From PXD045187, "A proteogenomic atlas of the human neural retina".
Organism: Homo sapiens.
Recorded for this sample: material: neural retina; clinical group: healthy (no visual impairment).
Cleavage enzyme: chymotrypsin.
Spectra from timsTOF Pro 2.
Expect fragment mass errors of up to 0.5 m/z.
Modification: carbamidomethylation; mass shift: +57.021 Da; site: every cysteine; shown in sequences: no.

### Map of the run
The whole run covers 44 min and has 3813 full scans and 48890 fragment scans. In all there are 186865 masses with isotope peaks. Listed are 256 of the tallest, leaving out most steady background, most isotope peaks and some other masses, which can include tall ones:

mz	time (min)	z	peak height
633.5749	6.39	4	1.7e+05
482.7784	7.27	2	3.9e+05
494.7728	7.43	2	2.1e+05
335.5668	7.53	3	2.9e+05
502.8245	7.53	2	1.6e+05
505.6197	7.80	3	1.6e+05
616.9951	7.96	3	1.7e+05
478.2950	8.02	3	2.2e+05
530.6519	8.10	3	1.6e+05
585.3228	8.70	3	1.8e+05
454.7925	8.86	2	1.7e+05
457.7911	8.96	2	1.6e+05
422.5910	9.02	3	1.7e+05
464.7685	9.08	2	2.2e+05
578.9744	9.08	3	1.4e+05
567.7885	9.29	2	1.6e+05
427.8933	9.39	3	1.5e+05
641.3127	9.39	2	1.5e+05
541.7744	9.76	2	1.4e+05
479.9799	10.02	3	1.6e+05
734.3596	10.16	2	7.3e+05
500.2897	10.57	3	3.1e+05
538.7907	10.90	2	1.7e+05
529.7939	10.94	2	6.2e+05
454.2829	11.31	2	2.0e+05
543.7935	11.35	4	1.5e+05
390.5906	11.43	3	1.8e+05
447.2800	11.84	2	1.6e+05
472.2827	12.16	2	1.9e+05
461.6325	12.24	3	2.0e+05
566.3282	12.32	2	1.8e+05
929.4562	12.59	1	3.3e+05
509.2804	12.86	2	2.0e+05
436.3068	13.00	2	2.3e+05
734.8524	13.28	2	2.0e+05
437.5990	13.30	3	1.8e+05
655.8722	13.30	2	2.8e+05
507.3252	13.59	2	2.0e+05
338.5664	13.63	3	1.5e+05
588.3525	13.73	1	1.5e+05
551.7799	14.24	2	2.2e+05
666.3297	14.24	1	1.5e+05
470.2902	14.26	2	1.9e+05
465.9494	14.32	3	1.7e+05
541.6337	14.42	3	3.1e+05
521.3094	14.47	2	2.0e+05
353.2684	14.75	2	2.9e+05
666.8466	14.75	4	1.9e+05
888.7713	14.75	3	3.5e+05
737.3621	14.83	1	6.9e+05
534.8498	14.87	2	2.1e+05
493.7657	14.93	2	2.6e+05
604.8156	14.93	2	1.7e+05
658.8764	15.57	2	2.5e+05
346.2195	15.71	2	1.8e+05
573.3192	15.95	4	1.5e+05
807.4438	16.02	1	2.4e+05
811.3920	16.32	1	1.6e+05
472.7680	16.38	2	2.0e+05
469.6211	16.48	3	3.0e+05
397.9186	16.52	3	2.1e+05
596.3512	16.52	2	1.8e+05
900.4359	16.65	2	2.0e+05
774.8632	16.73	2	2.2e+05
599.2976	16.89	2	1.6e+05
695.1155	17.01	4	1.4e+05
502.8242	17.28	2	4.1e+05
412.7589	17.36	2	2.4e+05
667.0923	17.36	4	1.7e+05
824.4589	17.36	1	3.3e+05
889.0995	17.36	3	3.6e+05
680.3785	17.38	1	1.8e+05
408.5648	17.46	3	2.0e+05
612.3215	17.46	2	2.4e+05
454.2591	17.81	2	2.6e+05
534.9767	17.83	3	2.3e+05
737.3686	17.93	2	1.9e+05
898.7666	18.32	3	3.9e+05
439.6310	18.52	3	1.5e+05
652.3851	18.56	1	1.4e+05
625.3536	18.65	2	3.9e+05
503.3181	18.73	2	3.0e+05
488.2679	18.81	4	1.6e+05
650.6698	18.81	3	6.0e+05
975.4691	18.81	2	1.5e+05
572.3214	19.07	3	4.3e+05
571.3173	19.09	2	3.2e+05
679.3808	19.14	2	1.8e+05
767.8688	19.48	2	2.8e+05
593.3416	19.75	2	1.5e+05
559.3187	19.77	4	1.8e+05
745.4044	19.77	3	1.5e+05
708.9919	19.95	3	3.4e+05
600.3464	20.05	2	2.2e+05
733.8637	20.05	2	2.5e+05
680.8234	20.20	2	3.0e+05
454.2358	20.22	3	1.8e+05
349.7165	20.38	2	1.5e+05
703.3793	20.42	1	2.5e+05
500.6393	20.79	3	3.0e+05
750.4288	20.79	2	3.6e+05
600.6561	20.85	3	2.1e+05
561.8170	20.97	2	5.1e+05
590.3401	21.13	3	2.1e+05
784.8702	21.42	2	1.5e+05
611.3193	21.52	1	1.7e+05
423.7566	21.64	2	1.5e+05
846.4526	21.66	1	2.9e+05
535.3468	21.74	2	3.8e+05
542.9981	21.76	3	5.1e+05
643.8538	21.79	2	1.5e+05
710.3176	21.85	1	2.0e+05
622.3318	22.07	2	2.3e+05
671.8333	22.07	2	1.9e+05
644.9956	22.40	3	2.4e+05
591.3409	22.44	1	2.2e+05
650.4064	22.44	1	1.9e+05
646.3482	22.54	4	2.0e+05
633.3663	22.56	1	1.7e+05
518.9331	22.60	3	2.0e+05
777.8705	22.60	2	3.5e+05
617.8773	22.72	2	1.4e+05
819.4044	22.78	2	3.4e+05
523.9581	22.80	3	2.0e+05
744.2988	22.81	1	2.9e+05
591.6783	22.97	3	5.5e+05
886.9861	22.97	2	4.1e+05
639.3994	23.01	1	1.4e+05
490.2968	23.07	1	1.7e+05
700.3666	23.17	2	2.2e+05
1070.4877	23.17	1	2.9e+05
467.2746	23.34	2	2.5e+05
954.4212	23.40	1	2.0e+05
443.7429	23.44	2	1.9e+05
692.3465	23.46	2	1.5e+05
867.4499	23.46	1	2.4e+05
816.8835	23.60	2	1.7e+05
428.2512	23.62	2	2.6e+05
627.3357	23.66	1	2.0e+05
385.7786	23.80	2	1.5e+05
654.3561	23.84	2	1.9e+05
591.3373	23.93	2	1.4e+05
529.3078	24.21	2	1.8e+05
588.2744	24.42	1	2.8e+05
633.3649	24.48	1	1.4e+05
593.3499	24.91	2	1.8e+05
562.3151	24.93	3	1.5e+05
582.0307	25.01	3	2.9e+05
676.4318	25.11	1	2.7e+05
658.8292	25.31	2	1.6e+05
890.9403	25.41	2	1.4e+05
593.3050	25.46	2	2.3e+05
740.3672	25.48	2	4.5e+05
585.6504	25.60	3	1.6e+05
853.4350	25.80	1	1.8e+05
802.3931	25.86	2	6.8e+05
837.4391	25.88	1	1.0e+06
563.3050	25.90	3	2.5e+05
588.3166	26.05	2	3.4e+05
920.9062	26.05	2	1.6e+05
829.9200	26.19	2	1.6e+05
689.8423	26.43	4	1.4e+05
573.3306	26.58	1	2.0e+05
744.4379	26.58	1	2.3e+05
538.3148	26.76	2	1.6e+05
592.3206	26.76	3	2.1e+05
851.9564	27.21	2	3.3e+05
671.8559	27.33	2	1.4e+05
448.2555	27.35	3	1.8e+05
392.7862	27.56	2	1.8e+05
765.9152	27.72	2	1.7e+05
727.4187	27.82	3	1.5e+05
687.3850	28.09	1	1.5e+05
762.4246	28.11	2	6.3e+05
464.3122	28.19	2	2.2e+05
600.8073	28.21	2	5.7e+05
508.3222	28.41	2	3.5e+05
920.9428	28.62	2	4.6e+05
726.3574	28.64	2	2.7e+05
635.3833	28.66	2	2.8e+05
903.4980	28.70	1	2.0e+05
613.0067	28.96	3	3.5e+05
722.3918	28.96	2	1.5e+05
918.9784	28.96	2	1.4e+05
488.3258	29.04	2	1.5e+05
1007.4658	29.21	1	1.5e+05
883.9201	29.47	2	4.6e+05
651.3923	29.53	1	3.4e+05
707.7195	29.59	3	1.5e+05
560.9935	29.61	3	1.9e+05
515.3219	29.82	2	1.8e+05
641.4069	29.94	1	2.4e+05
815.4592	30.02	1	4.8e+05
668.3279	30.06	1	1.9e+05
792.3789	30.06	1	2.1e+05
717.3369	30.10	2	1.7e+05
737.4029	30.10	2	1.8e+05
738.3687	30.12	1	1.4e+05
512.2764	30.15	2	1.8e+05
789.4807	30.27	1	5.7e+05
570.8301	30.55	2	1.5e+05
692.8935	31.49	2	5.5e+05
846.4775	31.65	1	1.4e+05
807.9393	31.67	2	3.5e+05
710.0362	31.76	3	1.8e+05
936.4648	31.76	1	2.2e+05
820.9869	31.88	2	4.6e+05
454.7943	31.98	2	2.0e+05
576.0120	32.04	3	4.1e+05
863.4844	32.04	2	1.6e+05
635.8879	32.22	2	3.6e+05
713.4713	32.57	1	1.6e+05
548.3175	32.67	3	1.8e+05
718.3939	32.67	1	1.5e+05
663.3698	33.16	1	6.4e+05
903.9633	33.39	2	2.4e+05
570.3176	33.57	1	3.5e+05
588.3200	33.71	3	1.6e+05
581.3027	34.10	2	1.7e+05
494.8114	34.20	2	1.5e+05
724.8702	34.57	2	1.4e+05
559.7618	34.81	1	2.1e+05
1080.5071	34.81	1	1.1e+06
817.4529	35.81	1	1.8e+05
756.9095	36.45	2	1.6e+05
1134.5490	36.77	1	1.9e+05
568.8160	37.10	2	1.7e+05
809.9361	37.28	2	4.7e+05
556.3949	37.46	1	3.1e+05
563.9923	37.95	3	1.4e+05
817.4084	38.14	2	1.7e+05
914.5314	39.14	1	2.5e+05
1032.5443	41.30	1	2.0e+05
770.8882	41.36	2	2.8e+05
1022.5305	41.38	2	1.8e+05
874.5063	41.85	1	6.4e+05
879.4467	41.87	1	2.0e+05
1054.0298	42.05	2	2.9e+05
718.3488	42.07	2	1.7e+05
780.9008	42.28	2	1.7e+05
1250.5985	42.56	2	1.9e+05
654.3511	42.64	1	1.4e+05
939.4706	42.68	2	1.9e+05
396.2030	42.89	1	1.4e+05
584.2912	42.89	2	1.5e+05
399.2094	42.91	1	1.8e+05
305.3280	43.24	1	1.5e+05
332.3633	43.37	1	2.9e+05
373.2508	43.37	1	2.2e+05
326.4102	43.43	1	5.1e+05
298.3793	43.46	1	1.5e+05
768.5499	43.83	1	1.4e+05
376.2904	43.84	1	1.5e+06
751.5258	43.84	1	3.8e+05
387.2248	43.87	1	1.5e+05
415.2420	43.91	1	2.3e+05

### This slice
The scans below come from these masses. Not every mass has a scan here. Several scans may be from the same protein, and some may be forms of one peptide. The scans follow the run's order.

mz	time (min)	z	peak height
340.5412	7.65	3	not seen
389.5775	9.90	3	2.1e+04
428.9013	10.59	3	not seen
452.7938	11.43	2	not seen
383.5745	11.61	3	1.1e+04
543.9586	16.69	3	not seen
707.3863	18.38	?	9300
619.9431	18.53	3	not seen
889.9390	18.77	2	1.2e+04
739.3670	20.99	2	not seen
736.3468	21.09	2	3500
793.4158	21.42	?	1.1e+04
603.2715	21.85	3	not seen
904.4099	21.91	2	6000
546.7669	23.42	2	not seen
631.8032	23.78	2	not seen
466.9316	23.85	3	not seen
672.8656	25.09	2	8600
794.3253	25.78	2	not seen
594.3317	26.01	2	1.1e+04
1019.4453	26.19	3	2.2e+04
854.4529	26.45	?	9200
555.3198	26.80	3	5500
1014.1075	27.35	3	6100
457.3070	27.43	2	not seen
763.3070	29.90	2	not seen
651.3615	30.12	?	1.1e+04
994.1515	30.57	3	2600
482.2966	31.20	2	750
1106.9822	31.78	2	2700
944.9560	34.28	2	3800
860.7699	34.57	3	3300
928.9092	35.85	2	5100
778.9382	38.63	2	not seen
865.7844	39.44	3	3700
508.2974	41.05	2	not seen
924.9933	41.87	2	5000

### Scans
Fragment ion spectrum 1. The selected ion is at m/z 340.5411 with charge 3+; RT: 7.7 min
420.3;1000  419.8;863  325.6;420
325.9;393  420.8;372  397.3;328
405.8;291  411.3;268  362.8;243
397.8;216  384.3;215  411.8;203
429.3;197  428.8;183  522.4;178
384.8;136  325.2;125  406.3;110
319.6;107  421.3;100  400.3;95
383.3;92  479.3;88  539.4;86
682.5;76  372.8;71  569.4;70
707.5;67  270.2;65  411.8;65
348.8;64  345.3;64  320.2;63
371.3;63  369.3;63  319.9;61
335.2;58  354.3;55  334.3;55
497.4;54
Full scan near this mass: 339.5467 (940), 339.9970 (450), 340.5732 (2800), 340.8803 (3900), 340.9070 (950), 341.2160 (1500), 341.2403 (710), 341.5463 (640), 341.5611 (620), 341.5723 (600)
Rank 1: RLLRKGNY, 0.99
From: Histone H2A.J (H2AJ, Q9BTM1) (or a close relative)
Ion assignments:
b7^2+: 419.8
b6^2+: 362.8
b5-18^2+: 325.2
y5^2+: 319.6
b3: 383.3
b4: 539.4
b6-17: 707.5
b5^2+: 334.3

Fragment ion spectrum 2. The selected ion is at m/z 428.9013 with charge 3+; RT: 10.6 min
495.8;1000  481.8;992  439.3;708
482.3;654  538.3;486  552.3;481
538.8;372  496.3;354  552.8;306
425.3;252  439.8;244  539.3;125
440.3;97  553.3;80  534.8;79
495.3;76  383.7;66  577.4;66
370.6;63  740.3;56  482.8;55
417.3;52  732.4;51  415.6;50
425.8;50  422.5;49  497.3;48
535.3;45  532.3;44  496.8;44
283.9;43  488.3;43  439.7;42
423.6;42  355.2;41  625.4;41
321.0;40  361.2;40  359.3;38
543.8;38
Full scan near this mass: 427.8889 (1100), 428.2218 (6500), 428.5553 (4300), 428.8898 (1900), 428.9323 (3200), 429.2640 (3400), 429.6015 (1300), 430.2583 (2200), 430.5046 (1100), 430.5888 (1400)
Rank 1: RHGGRQGQIIY, 0.90
From: Gelsolin (GSN, P06396)
Ion assignments:
b9^2+: 495.8
y7^2+ or b8^2+: 439.3
b10^2+: 552.3

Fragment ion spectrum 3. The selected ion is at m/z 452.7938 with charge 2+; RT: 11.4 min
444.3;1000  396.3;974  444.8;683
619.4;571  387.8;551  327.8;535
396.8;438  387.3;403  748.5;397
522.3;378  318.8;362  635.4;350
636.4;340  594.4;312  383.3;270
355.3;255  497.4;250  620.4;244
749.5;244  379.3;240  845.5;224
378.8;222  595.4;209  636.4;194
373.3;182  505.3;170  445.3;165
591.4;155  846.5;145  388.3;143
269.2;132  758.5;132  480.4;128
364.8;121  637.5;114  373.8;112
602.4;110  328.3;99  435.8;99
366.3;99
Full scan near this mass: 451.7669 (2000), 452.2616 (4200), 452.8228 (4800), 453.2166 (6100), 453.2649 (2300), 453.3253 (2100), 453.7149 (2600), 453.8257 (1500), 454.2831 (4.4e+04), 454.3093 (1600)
Rank 1: RIIPRHL, 0.99
From: Histone H2A.J (H2AJ, Q9BTM1) (or a close relative)
Ion assignments:
b5-17: 619.4
b6^2+: 387.3
y6: 748.5
y4: 522.3
y5: 635.4
b3: 383.3
a3: 355.3
b5-17 iso1: 620.4
y6 iso1: 749.5
y4-17: 505.3
y2: 269.2
b4: 480.4
b3-17: 366.3

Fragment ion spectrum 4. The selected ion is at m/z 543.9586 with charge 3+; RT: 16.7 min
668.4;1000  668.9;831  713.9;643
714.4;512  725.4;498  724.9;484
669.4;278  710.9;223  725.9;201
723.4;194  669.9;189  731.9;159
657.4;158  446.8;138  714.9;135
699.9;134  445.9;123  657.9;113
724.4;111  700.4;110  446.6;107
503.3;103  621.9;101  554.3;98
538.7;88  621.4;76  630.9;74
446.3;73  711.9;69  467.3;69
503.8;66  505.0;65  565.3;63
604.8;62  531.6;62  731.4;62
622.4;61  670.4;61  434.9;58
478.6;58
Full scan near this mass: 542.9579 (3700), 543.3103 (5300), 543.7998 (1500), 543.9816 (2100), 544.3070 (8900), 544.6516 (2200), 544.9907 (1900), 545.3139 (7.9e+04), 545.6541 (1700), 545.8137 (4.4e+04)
Rank 1: KNLRVGSHITGGDIY, 0.75
From: V-type proton ATPase catalytic subunit A (ATP6V1A, P38606), if the peptide is right
Ion assignments:
b6 or b13^2+: 668.4
b14^2+: 724.9
b8^2+: 446.8
b9^2+: 503.3
y4: 467.3

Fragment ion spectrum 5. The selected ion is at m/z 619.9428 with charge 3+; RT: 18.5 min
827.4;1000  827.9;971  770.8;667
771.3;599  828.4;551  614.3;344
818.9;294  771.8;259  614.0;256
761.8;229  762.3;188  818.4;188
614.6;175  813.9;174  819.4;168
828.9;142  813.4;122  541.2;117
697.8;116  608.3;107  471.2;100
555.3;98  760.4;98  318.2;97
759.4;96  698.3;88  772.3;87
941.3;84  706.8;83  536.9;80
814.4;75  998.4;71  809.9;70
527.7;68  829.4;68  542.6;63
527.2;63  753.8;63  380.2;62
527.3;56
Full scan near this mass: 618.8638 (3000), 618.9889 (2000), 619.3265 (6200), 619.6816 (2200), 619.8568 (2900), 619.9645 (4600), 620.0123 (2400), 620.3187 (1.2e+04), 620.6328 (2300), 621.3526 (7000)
Rank 1: AAQHGMDDDGTGQKQIW, 0.85
From: Gelsolin (GSN, P06396)
Ion assignments:
b16^2+: 827.4
b15^2+: 770.8
prec-18^3+: 614.3
b15-18^2+: 761.8
b16-18^2+: 818.4
b11-18^2+: 541.2
y12^2+ or b14-18^2+: 697.8
b9^2+: 471.2
y2: 318.2
y6: 759.4
b9: 941.3
b14^2+: 706.8
b10: 998.4

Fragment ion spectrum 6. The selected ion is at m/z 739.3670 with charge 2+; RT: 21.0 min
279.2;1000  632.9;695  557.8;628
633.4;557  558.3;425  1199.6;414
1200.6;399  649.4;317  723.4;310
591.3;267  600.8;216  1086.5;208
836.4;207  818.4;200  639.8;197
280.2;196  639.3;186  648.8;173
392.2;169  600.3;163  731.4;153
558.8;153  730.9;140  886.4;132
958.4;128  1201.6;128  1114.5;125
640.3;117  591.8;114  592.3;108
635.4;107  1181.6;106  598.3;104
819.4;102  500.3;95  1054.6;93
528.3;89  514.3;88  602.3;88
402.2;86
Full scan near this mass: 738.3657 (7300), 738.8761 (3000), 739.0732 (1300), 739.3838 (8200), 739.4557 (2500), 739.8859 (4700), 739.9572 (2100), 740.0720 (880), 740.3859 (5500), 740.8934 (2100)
Rank 1: SIYPHGSTDKLPY, 0.99
From: Proteasome subunit beta type-7 (PSMB7, Q99436)
Ion assignments:
y2: 279.2
y10^2+: 557.8
b11: 1199.6
b10: 1086.5
y11^2+: 639.3
b12^2+: 648.8
y3: 392.2
b11^2+: 600.3
b9: 958.4
y10: 1114.5
y5: 635.4
b11-18: 1181.6
b5: 598.3
y9-18^2+: 500.3

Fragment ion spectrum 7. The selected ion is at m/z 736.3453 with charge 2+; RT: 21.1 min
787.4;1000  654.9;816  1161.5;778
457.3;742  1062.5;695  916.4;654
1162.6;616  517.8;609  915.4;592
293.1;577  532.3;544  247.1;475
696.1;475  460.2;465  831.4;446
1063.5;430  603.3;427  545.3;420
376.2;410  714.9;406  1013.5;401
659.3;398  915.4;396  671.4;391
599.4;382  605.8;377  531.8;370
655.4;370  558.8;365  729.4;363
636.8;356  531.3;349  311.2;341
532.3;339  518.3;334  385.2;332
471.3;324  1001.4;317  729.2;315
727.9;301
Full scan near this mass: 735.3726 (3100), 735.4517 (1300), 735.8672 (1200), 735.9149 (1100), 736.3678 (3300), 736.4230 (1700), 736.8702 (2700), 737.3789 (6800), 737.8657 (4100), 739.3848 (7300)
Rank 1: AMQEAKQQFVEY, 0.99
From: Reticulocalbin-2 (RCN2, Q14257)
Ion assignments:
b7: 787.4
b10: 1161.5
b9: 1062.5
b10 iso1: 1162.6
b8: 915.4
b4: 460.2
b9 iso1: 1063.5
b6: 659.3
b5: 531.3
y2: 311.2
y7^2+: 471.3

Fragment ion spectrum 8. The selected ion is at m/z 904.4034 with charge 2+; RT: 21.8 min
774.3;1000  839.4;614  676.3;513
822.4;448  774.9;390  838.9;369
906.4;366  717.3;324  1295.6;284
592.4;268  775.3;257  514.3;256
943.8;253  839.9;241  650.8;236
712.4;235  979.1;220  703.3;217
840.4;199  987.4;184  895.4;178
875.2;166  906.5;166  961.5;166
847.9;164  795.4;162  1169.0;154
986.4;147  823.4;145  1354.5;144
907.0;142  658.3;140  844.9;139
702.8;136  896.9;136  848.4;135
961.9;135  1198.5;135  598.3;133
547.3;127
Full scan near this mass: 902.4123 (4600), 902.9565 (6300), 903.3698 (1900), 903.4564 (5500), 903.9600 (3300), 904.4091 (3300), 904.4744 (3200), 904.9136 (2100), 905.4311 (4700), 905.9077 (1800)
Rank 1: GRQLHDDYFYHDEL, 0.99
From: Reticulocalbin-2 (RCN2, Q14257)
Ion assignments:
b12^2+: 774.3
y5: 676.3
b7: 822.4
b13^2+: 838.9
b10: 1295.6
b5: 592.4
prec-18^2+: 895.4
y7: 986.4
y5-18: 658.3
y9-18: 1198.5

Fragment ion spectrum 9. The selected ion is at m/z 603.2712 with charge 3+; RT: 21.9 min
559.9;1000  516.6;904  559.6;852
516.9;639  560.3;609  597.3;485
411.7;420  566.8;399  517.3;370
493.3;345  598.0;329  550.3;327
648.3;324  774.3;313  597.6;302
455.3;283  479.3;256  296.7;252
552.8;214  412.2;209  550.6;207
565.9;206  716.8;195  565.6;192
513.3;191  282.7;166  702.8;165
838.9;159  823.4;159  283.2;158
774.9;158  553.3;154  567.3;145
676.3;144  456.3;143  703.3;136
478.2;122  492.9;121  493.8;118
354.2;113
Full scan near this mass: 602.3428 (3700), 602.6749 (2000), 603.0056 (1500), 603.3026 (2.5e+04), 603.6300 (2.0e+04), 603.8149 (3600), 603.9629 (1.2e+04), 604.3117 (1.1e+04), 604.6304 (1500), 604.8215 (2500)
The same neutral mass as scan 8, at another charge and at about the same time. Recurring here: that scan's b12^2+, b13^2+ and y5.
Rank 1: GRQLHDDYFYHDEL, 0.99
From: Reticulocalbin-2 (RCN2, Q14257)
Ion assignments:
b13^3+: 559.9
b12^3+: 516.6
prec-18^3+: 597.3
b7^2+: 411.7
b9^2+: 566.8
b8^2+: 493.3
b10^2+: 648.3
b12^2+: 774.3
b4: 455.3
b5^2+: 296.7
b11^2+: 716.8
y4: 513.3
b13^2+: 838.9
y6: 823.4
y5: 676.3
b6^2+: 354.2

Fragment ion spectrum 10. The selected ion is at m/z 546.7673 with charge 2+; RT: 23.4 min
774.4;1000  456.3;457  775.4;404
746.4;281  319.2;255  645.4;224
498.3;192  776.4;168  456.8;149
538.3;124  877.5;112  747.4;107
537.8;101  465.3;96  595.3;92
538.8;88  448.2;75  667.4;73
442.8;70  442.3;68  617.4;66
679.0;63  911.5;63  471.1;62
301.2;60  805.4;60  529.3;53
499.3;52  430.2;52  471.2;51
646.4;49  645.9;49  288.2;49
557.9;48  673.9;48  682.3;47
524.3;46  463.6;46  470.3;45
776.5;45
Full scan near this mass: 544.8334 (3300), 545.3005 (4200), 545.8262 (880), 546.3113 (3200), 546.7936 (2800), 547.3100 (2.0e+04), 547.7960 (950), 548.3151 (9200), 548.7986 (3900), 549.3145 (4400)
Rank 1: RMPLFEHY, 0.99
From: Cytosol aminopeptidase (LAP3, P28838)
Ion assignments:
b6: 774.4
b7^2+: 456.3
b6 iso1: 775.4
a6: 746.4
y2: 319.2
b5: 645.4
b4: 498.3
prec-18^2+: 537.8
y4: 595.3
y3: 448.2
a5: 617.4
b7: 911.5
y2-18: 301.2
y6: 805.4
b4 iso1: 499.3
y3-18: 430.2
b2: 288.2
a4: 470.3

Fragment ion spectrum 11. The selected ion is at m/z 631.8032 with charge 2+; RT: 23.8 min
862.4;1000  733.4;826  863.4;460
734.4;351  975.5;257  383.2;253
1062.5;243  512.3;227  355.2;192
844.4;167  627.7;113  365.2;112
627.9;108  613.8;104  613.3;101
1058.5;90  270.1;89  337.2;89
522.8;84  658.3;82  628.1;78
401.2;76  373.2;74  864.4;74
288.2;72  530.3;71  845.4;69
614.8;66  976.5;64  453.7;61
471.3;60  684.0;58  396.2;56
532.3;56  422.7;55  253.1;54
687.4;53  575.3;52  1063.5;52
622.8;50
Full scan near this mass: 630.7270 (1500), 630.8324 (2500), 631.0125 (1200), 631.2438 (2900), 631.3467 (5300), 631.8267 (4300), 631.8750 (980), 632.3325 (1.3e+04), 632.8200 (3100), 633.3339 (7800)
Rank 1: EASIETGDRVW, 0.99
From: Cytosol aminopeptidase (LAP3, P28838)
Ion assignments:
y7: 862.4
y6: 733.4
y7 iso1: 863.4
y6 iso1: 734.4
y8: 975.5
b4-18: 383.2
y9: 1062.5
b5-18: 512.3
y7-18: 844.4
b6-18: 613.3
b10: 1058.5
b3-18: 270.1
y9-18^2+: 522.8
b4: 401.2
a4: 373.2
b3: 288.2
b5: 530.3
y8 iso1: 976.5
y7-18^2+: 422.7
y4: 575.3
y9 iso1: 1063.5
prec-18^2+: 622.8

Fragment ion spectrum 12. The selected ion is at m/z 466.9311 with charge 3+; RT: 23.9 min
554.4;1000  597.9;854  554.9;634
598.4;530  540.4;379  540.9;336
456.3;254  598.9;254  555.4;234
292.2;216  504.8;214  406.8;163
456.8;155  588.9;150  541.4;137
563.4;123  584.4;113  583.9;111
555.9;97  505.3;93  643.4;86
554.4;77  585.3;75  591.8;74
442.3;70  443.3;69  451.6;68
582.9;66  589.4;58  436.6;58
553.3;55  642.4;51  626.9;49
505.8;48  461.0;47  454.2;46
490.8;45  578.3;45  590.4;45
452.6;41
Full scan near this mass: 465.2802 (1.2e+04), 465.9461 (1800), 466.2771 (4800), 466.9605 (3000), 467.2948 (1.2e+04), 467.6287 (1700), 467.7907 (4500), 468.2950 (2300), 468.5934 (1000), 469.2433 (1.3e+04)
Rank 1: RVVRATEVPVSW, 0.99
From: Gelsolin (GSN, P06396)
Ion assignments:
b10^2+: 554.4
b11^2+: 597.9
b8^2+: 456.3
y2: 292.2
b9^2+: 504.8
b7^2+: 406.8
b11-18^2+: 588.9

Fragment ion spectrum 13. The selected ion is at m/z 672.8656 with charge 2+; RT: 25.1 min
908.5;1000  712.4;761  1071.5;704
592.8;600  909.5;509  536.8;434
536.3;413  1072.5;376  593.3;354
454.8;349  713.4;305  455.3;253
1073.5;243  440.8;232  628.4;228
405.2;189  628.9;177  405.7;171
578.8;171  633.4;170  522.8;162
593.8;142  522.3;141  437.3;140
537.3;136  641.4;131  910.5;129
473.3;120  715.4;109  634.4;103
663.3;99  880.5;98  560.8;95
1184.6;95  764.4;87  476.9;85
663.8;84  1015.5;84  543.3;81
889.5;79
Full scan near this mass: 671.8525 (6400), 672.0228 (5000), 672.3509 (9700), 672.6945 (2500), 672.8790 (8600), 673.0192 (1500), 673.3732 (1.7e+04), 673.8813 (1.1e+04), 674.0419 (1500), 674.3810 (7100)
Rank 1: AERVGAGAPVYLAA, 0.99
From: Histone H2A.J (H2AJ, Q9BTM1) (or a close relative)
Ion assignments:
b10: 908.5
b8: 712.4
b11: 1071.5
b12^2+: 592.8
b10 iso1: 909.5
y5: 536.3
b11 iso1: 1072.5
b10^2+: 454.8
b8 iso1: 713.4
b13^2+ or y13-18^2+: 628.4
b9^2+: 405.2
y6: 633.4
y4: 437.3
b7: 641.4
a10: 880.5
b12: 1184.6
prec-18^2+: 663.8
y10: 889.5

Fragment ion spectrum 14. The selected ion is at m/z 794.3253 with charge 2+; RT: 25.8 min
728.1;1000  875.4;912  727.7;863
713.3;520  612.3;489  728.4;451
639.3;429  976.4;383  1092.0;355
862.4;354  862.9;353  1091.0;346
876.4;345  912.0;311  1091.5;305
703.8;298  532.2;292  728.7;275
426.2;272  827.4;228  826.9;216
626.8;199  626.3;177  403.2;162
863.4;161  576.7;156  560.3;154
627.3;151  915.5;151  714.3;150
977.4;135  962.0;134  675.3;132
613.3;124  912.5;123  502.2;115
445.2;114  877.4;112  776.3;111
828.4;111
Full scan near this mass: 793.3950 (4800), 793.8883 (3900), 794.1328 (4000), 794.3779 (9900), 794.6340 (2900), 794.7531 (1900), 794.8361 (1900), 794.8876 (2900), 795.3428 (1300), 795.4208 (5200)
Rank 1: DKNSDDTVTWDEY, 0.99
From: Reticulocalbin-2 (RCN2, Q14257)
Ion assignments:
b8: 875.4
y5: 713.3
y4: 612.3
b11^2+: 639.3
b9: 976.4
b8 iso1: 876.4
b12^2+: 703.8
a5: 532.2
y3: 426.2
b5: 560.3
y5 iso1: 714.3
b9 iso1: 977.4
b6: 675.3
y4 iso1: 613.3
b4: 445.2
b7: 776.3

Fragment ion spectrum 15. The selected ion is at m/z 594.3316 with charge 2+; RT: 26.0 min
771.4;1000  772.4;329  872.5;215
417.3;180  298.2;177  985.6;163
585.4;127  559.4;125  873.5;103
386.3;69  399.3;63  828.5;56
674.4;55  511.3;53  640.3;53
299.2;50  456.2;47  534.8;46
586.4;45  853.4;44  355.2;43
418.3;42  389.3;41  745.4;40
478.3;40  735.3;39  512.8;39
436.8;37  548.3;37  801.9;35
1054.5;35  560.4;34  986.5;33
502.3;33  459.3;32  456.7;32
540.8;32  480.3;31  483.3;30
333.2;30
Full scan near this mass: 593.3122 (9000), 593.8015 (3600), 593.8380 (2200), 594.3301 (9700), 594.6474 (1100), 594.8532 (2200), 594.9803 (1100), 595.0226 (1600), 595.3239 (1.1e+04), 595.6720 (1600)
Rank 1: TTLTPDTGRIL, 0.98
From: 26S proteasome non-ATPase regulatory subunit 4 (PSMD4, P55036) (or a close relative)
Ion assignments:
y7: 771.4
y7 iso1: 772.4
y8: 872.5
b4: 417.3
b3-18: 298.2
y9: 985.6
prec-18^2+: 585.4
y5: 559.4
y8 iso1: 873.5
y7^2+: 386.3
b4-18: 399.3
y6: 674.4
b4 iso1: 418.3
a4: 389.3
y8^2+: 436.8
y5 iso1: 560.4
y9 iso1: 986.5

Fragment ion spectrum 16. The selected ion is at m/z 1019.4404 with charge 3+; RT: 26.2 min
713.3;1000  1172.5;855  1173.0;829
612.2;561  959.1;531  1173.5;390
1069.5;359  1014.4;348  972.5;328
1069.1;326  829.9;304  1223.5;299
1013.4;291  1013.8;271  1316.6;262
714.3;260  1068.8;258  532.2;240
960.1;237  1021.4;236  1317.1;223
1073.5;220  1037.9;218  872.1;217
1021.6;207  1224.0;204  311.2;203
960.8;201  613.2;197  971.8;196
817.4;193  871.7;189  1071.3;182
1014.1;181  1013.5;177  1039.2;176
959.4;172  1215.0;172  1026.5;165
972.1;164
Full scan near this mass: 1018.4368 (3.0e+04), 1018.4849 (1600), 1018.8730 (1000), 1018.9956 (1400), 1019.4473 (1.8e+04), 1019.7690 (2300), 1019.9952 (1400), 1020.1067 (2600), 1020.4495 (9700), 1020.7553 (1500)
Rank 1: AM[+15.9949]QEAKQQFVEYDKNSDDTVTWDEY, 0.60
From: Reticulocalbin-2 (RCN2, Q14257), if the peptide is right
Ion assignments:
y5: 713.3
b20^2+: 1172.5
y4: 612.2
b24^3+: 959.1
b21^2+: 1223.5
prec-18^3+: 1013.4
b22^2+: 1316.6
y5 iso1: 714.3
y2: 311.2
y4 iso1: 613.2

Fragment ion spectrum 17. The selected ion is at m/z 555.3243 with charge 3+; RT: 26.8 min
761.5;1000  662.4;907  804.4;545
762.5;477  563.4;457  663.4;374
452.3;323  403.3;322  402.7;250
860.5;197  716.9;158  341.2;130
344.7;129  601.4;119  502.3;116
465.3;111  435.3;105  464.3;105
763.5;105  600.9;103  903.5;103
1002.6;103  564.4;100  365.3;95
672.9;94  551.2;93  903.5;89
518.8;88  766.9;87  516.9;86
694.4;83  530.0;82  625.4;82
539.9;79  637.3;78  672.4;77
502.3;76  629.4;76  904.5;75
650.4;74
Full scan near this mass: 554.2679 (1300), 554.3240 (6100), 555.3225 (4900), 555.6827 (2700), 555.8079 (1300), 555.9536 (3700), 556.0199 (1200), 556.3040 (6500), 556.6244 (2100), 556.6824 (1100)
Rank 1: KHVVPNEVVVQRLF, 0.99
From: Gelsolin (GSN, P06396)
Ion assignments:
y6: 761.5
y5: 662.4
b7: 804.4
y6 iso1: 762.5
y4: 563.4
y5 iso1: 663.4
b8^2+: 452.3
b7^2+: 402.7
y7: 860.5
y3: 435.3
b4: 464.3
y10^2+: 600.9
b8: 903.5
b9: 1002.6
y4 iso1: 564.4
b3: 365.3
b10^2+: 551.2
b8 iso1: 904.5
y11^2+: 650.4

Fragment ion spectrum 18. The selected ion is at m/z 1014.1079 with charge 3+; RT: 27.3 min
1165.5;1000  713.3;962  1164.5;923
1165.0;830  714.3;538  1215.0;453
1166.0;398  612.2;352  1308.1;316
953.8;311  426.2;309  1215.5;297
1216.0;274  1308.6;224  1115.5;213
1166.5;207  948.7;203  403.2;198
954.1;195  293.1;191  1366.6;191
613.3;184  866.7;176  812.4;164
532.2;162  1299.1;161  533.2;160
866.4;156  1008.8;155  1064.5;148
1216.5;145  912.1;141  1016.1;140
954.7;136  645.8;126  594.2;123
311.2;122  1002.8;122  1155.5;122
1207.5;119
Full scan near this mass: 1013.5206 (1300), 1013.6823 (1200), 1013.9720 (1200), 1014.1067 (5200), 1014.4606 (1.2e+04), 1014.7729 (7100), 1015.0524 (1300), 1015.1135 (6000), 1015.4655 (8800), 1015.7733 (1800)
Compared with scan 14, the neutral mass is about 1452.67 Da heavier. The peaks in common include scan 14's y3, y4 and y5.
Rank 1: AMQEAKQQFVEYDKNSDDTVTWDEY, 0.90
From: Reticulocalbin-2 (RCN2, Q14257)
Ion assignments:
y5: 713.3
b20^2+: 1164.5
y5 iso1: 714.3
b21^2+: 1215.0
y4: 612.2
b22^2+: 1308.1
b24^3+: 953.8
y3: 426.2
b19^2+: 1115.5
y2-18: 293.1
y4 iso1: 613.3
y6: 812.4
b9^2+: 532.2
b22-18^2+: 1299.1
b18^2+: 1064.5
b11^2+: 645.8
y4-18: 594.2
y2: 311.2
b20-18^2+: 1155.5

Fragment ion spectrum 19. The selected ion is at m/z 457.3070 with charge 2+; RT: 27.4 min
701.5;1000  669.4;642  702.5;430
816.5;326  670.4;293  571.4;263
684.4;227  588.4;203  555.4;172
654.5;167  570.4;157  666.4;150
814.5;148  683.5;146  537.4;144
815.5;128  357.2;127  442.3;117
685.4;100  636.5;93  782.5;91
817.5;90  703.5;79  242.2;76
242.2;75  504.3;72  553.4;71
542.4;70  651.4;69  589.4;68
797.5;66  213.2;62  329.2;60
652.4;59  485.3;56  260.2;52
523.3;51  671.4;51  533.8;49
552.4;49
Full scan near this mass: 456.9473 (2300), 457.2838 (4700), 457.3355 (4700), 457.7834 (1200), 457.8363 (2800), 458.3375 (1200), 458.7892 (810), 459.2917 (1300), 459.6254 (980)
Rank 1: VILKTVQL, 0.99
From: Gelsolin (GSN, P06396)
Ion assignments:
y6: 701.5
y6 iso1: 702.5
y5-17: 571.4
y6-17: 684.4
y5: 588.4
b5: 555.4
b6: 654.5
y5-18: 570.4
y7: 814.5
y6-18: 683.5
b5-18: 537.4
y4-18: 442.3
y6-17 iso1: 685.4
b6-18: 636.5
b7: 782.5
y2-18: 242.2
y5 iso1: 589.4
y7-17: 797.5
b2: 213.2
y2: 260.2

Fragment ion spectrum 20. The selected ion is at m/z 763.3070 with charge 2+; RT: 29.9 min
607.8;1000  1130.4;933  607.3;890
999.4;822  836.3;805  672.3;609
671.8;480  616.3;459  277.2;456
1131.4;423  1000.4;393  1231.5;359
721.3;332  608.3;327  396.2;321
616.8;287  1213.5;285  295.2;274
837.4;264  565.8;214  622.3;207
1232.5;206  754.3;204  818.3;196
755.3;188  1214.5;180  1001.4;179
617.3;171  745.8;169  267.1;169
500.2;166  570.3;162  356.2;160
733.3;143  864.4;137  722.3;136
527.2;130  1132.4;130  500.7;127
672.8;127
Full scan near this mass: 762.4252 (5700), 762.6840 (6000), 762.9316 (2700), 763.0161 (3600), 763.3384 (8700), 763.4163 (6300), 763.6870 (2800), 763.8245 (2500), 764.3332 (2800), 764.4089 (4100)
Rank 1: EHPEEVDYMTEF, 0.99
From: Reticulocalbin-2 (RCN2, Q14257)
Ion assignments:
b9: 1130.4
b8: 999.4
b7: 836.3
b10^2+: 616.3
y2-18: 277.2
b9 iso1: 1131.4
b8 iso1: 1000.4
b10: 1231.5
b6: 721.3
y3: 396.2
b10-18: 1213.5
y2: 295.2
b7 iso1: 837.4
b9^2+: 565.8
b5: 622.3
b10 iso1: 1232.5
prec-18^2+: 754.3
b7-18: 818.3
b10-18 iso1: 1214.5
b2: 267.1
b8^2+: 500.2
b6 iso1: 722.3
y4: 527.2

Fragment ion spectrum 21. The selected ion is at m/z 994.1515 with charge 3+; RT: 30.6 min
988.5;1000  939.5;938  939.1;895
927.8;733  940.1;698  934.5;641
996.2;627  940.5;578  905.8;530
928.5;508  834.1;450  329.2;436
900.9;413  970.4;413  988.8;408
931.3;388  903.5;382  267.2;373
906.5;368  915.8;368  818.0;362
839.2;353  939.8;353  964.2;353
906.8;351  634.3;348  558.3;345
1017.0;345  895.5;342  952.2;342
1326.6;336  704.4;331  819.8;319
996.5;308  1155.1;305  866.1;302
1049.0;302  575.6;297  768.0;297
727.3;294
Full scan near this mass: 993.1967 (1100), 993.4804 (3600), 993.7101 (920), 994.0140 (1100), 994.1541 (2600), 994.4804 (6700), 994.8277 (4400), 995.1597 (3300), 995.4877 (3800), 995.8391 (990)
Rank 1: TVQLDDYLNGRAVQHREVQGFESATF, 0.90
From: Gelsolin (GSN, P06396)
Ion assignments:
prec-18^3+: 988.5
b25^3+: 939.5
y24^3+: 927.8
b16^2+: 934.5
b24^3+: 905.8
b3: 329.2
y2: 267.2
y14^2+: 818.0
y18^2+: 1017.0
y23^2+: 1326.6
y20^2+: 1155.1
y13^2+: 768.0

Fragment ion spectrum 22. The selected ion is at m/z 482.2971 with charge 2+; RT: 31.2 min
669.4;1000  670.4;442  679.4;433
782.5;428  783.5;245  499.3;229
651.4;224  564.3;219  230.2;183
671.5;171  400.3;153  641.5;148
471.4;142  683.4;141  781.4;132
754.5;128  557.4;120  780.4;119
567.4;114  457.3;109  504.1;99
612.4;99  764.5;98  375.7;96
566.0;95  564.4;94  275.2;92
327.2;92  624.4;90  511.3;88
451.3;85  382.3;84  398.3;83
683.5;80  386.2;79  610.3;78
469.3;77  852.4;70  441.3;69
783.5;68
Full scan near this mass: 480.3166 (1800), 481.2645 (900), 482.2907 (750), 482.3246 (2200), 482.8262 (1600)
Rank 1: TKGLVLGIY, 0.99
From: Cytosol aminopeptidase (LAP3, P28838)
Ion assignments:
b7: 669.4
b7 iso1: 670.4
b8: 782.5
b8 iso1: 783.5
b5: 499.3
b7-18: 651.4
y5: 564.3
b2: 230.2
b4: 400.3
a7: 641.5
a5: 471.4
a8: 754.5
b6: 612.4
b8-18: 764.5
b4-18: 382.3

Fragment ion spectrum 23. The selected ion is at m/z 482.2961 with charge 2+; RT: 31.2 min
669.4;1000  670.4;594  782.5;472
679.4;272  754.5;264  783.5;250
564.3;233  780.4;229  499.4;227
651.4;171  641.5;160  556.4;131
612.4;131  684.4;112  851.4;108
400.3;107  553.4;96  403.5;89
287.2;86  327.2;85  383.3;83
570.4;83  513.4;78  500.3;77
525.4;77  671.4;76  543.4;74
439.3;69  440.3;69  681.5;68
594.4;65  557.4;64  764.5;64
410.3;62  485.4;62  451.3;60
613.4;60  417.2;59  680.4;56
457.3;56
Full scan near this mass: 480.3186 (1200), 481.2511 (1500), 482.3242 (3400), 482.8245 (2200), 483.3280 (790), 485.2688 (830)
Same precursor as scan 22 and at about the same time. Recurring here: scan 22's b4, b5, b6, b7, b8 and y5.
Rank 1: TKGLVLGIY, 0.99
From: Cytosol aminopeptidase (LAP3, P28838)
Ion assignments:
b7: 669.4
b8: 782.5
a8: 754.5
b8 iso1: 783.5
y5: 564.3
b5: 499.4
b7-18: 651.4
a7: 641.5
b6: 612.4
b4: 400.3
b3: 287.2
b4-17: 383.3
b5 iso1: 500.3
b6-18: 594.4
b8-18: 764.5
b6 iso1: 613.4

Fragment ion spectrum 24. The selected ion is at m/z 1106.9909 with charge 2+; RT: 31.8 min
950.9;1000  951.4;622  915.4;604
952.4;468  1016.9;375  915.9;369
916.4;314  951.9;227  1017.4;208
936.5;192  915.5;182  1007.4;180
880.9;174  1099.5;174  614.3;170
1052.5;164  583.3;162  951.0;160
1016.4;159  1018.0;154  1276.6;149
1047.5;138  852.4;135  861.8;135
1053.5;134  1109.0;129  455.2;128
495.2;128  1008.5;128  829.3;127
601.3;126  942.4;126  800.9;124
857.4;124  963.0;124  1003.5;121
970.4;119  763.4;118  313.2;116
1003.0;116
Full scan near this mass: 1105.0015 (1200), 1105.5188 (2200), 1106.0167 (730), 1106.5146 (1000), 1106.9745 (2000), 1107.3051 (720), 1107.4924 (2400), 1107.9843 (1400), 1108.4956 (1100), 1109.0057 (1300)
Rank 1: GYVHGVSGPVVTACDMAGAAMY, 0.90
From: V-type proton ATPase catalytic subunit A (ATP6V1A, P38606)
Ion assignments:
b20^2+: 950.9
b19^2+: 915.4
b21^2+: 1016.9
b11: 1052.5
y6: 583.3
b11 iso1: 1053.5
y4: 455.2
y8: 829.3
y2: 313.2

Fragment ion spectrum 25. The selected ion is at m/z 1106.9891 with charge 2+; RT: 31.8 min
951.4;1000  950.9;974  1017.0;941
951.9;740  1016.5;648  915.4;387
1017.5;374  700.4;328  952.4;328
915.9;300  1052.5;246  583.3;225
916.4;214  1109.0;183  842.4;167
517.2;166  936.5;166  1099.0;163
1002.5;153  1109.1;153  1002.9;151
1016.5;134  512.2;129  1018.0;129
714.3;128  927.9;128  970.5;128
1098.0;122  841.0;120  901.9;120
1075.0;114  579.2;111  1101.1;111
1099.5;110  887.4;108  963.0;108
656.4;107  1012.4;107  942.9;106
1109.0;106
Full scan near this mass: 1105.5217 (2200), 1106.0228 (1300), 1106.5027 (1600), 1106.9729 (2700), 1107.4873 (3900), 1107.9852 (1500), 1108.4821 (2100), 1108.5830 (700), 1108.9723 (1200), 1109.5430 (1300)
The same precursor as scan 24 and at about the same time. Recurring here: that scan's b11, b19^2+, b20^2+, b21^2+ and y6.
Rank 1: GYVHGVSGPVVTACDMAGAAMY, 0.90
From: V-type proton ATPase catalytic subunit A (ATP6V1A, P38606)
Ion assignments:
b20^2+: 950.9
b21^2+: 1016.5
b19^2+: 915.4
b7: 700.4
b11: 1052.5
y6: 583.3
y5: 512.2
y7: 714.3
prec-18^2+: 1098.0

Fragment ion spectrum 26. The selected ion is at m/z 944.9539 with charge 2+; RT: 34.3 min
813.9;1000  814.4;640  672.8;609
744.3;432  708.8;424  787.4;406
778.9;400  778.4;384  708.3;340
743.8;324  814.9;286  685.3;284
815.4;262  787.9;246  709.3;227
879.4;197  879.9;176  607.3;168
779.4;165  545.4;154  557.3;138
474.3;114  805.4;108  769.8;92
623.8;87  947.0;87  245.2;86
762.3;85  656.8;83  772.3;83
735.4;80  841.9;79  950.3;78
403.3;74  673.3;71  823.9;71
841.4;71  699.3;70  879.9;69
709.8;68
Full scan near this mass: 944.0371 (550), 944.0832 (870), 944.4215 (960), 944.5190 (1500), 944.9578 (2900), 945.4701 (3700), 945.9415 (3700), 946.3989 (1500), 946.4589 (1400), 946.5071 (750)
Rank 1: NWQGAQSTQDEVAASAIL, 0.90
From: Gelsolin (GSN, P06396)
Ion assignments:
a7: 744.3
b6: 685.3
y6: 545.4
b5: 557.3
y5: 474.3
y2: 245.2
b7: 772.3
y4: 403.3

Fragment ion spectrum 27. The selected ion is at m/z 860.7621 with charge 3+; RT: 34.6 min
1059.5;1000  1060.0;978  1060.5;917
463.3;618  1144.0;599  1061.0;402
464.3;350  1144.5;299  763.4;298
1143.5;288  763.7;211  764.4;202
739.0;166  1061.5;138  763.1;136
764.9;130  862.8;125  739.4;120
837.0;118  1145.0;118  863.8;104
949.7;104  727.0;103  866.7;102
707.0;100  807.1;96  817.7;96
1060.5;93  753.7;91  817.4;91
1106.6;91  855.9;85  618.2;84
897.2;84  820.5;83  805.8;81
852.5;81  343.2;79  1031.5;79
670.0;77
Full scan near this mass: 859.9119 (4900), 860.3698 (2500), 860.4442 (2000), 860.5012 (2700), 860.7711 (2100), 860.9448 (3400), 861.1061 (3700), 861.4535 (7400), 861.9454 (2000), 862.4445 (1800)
Rank 1: AEALREISGRLAEMPADSGYPAYL, 0.90
From: V-type proton ATPase catalytic subunit A (ATP6V1A, P38606)
Ion assignments:
b20^2+: 1059.5
y4: 463.3
b22^2+: 1144.0
b22^3+: 763.1
b21^3+: 739.4
b18^2+: 949.7
b20^3+: 707.0
b23^3+: 817.4
y16^2+: 855.9
b8-18: 852.5

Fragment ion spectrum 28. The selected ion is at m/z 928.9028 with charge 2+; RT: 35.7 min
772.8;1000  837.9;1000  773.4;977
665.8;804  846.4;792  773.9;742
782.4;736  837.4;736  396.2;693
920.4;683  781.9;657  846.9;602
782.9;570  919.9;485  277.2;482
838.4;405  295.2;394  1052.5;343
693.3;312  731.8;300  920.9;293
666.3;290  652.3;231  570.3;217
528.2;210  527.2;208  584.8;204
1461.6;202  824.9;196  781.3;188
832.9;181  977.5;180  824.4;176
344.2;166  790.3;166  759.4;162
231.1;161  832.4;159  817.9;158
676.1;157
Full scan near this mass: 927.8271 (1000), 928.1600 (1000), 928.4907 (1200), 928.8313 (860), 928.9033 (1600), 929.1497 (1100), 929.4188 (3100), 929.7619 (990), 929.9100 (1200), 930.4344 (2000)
Against scan 20, the neutral mass is about 331.19 Da heavier. Shared peaks include scan 20's y2, y3 and y4. Moved by the same mass, divided by the ion's charge: scan 20's b6 to 1052.5 (b9 here), b8^2+ to 665.8 (b11^2+ here), b9 to 1461.6 (b12 here), b10^2+ to 781.9 (b13^2+ here).
Rank 1: IAFEHPEEVDYMTEF, 0.90
From: Reticulocalbin-2 (RCN2, Q14257)
Ion assignments:
b11^2+: 665.8
b14^2+: 846.4
y3: 396.2
b13^2+: 781.9
prec-18^2+: 919.9
y2: 295.2
b9: 1052.5
a5: 570.3
y4: 527.2
b12: 1461.6
b7: 824.4

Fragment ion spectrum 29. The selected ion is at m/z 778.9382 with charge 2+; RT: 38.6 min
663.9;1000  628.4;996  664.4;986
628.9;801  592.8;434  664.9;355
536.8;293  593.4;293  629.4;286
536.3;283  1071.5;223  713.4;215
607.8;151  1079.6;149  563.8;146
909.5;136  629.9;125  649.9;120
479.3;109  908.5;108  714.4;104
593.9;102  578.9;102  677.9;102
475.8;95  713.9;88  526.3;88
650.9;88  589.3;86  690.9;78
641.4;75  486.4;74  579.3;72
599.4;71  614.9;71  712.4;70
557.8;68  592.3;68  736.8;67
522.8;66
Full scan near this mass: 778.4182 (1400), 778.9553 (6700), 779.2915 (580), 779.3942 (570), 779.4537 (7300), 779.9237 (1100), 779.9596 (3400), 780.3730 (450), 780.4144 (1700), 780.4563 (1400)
Compared with scan 13, this peptide measures about 212.15 Da heavier. The peaks in common include that scan's b7, b8, b10, b11 and b12^2+.
Rank 1: AERVGAGAPVYLAAVL, 0.99
From: Histone H2A.J (H2AJ, Q9BTM1) (or a close relative)
Ion assignments:
b14^2+: 663.9
b13^2+: 628.4
b12^2+: 592.8
b11^2+: 536.3
b11: 1071.5
b15^2+: 713.4
b10: 908.5
b7: 641.4
y5: 486.4
b8: 712.4

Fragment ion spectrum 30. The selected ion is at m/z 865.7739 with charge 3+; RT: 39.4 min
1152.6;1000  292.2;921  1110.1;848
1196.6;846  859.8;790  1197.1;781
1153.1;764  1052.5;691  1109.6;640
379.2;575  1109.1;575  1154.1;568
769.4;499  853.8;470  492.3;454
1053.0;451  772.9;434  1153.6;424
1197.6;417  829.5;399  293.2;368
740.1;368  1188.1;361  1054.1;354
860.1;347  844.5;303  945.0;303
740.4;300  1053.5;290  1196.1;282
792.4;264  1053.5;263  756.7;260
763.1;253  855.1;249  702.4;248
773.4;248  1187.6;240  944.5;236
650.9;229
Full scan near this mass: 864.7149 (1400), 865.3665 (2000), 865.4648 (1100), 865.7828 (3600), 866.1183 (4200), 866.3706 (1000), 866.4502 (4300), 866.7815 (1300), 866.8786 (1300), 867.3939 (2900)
Rank 1: QAIIKKIDLDSDGFLTESELSSW, 0.90
From: Reticulocalbin-2 (RCN2, Q14257)
Ion assignments:
b21^2+: 1152.6
y2: 292.2
b22^2+: 1196.6
prec-18^3+: 859.8
b19^2+: 1052.5
b20^2+: 1109.6
y3: 379.2
y4: 492.3
b14^2+: 772.9
b15^2+: 829.5
b20^3+: 740.1
b19^3+: 702.4
b22-17^2+ or b22-18^2+: 1187.6
b17^2+: 944.5

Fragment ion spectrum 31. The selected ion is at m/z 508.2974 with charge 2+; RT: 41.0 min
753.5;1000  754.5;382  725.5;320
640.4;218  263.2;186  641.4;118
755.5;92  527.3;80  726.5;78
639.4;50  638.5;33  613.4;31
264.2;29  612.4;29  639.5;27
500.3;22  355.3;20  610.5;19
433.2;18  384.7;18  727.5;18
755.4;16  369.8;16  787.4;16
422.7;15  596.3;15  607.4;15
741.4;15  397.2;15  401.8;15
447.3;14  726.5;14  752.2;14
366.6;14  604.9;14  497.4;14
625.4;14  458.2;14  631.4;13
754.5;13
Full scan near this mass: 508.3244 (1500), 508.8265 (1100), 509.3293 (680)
Rank 1: no confident match

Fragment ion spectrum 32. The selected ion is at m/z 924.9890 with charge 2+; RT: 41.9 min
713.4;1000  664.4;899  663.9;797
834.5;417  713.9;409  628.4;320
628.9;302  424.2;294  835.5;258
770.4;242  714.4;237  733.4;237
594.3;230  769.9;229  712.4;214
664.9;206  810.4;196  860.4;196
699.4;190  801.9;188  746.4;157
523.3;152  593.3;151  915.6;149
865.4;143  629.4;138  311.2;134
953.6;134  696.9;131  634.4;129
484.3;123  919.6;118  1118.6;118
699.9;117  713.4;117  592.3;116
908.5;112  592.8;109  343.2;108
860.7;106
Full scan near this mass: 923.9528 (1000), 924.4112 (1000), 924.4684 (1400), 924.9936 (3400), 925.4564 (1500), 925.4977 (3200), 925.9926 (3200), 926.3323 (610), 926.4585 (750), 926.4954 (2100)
Against scan 29, this peptide measures about 292.10 Da heavier. Recurring here: scan 29's b8, b10, b12^2+, b13^2+, b14^2+ and b15^2+.
Rank 1: AERVGAGAPVYLAAVLEY, 0.90
From: Histone H2A.J (H2AJ, Q9BTM1) (or a close relative)
Ion assignments:
b15^2+: 713.4
b14^2+: 663.9
b17^2+: 834.5
b13^2+: 628.4
y3: 424.2
y5: 594.3
b16^2+: 769.9
b8: 712.4
y4: 523.3
y2: 311.2
b10: 908.5
b12^2+: 592.8

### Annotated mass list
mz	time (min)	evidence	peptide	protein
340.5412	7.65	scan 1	RLLRKGNY	H2AJ (or a close relative)
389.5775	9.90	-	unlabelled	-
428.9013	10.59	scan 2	RHGGRQGQIIY	GSN
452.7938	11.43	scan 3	RIIPRHL	H2AJ (or a close relative)
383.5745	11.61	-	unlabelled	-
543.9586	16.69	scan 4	KNLRVGSHITGGDIY (uncertain)	ATP6V1A, if the peptide is right
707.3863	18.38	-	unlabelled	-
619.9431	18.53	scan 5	AAQHGMDDDGTGQKQIW	GSN
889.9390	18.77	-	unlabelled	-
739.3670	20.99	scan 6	SIYPHGSTDKLPY	PSMB7
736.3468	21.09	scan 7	AMQEAKQQFVEY	RCN2
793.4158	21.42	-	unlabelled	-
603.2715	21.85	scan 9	GRQLHDDYFYHDEL	RCN2
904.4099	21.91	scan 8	GRQLHDDYFYHDEL	RCN2
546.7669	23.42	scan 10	RMPLFEHY	LAP3
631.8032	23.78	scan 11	EASIETGDRVW	LAP3
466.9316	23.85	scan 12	RVVRATEVPVSW	GSN
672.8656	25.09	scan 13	AERVGAGAPVYLAA	H2AJ (or a close relative)
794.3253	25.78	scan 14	DKNSDDTVTWDEY	RCN2
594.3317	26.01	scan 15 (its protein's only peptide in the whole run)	TTLTPDTGRIL	PSMD4 (or a close relative) (rests on one peptide)
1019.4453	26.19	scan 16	AM[+15.9949]QEAKQQFVEYDKNSDDTVTWDEY (uncertain)	RCN2, if the peptide is right
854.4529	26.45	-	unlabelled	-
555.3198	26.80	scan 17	KHVVPNEVVVQRLF	GSN
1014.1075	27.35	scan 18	AMQEAKQQFVEYDKNSDDTVTWDEY	RCN2
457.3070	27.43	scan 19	VILKTVQL	GSN
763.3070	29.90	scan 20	EHPEEVDYMTEF	RCN2
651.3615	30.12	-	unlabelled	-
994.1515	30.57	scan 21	TVQLDDYLNGRAVQHREVQGFESATF	GSN
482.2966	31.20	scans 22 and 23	TKGLVLGIY	LAP3
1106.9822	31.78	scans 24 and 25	GYVHGVSGPVVTACDMAGAAMY	ATP6V1A
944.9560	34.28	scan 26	NWQGAQSTQDEVAASAIL	GSN
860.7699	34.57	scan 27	AEALREISGRLAEMPADSGYPAYL	ATP6V1A
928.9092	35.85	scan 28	IAFEHPEEVDYMTEF	RCN2
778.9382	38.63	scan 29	AERVGAGAPVYLAAVL	H2AJ (or a close relative)
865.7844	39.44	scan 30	QAIIKKIDLDSDGFLTESELSSW	RCN2
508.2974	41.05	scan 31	unlabelled	-
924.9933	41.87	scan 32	AERVGAGAPVYLAAVLEY	H2AJ (or a close relative)

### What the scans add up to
- Scans 1, 3, 13, 29 and 32: 5 peptides of Histone H2A.J (H2AJ, Q9BTM1). These scans cover residues 33-58 and 78-84 of its 129 residues. Each could also come from a close relative.
- Scans 2, 5, 12, 17, 19, 21 and 26: 7 peptides of Gelsolin (GSN, P06396). These scans cover residues 96-103, 132-157, 177-190, 196-207, 434-450 and 481-509 of its 782 residues.
- Scans 7, 8, 9, 14, 18, 20, 28 and 30: 7 peptides of Reticulocalbin-2 (RCN2, Q14257). These scans cover residues 67-89, 98-122, 175-189 and 304-317 of its 317 residues. Scan 16 may belong here too.
- Scans 10, 11, 22 and 23: 3 peptides of Cytosol aminopeptidase (LAP3, P28838). These scans cover residues 33-41 and 420-438 of its 519 residues.
- Scans 24, 25 and 27: 2 peptides of V-type proton ATPase catalytic subunit A (ATP6V1A, P38606). These scans cover residues 19-40 and 355-378 of its 617 residues. Scan 4 may belong here too.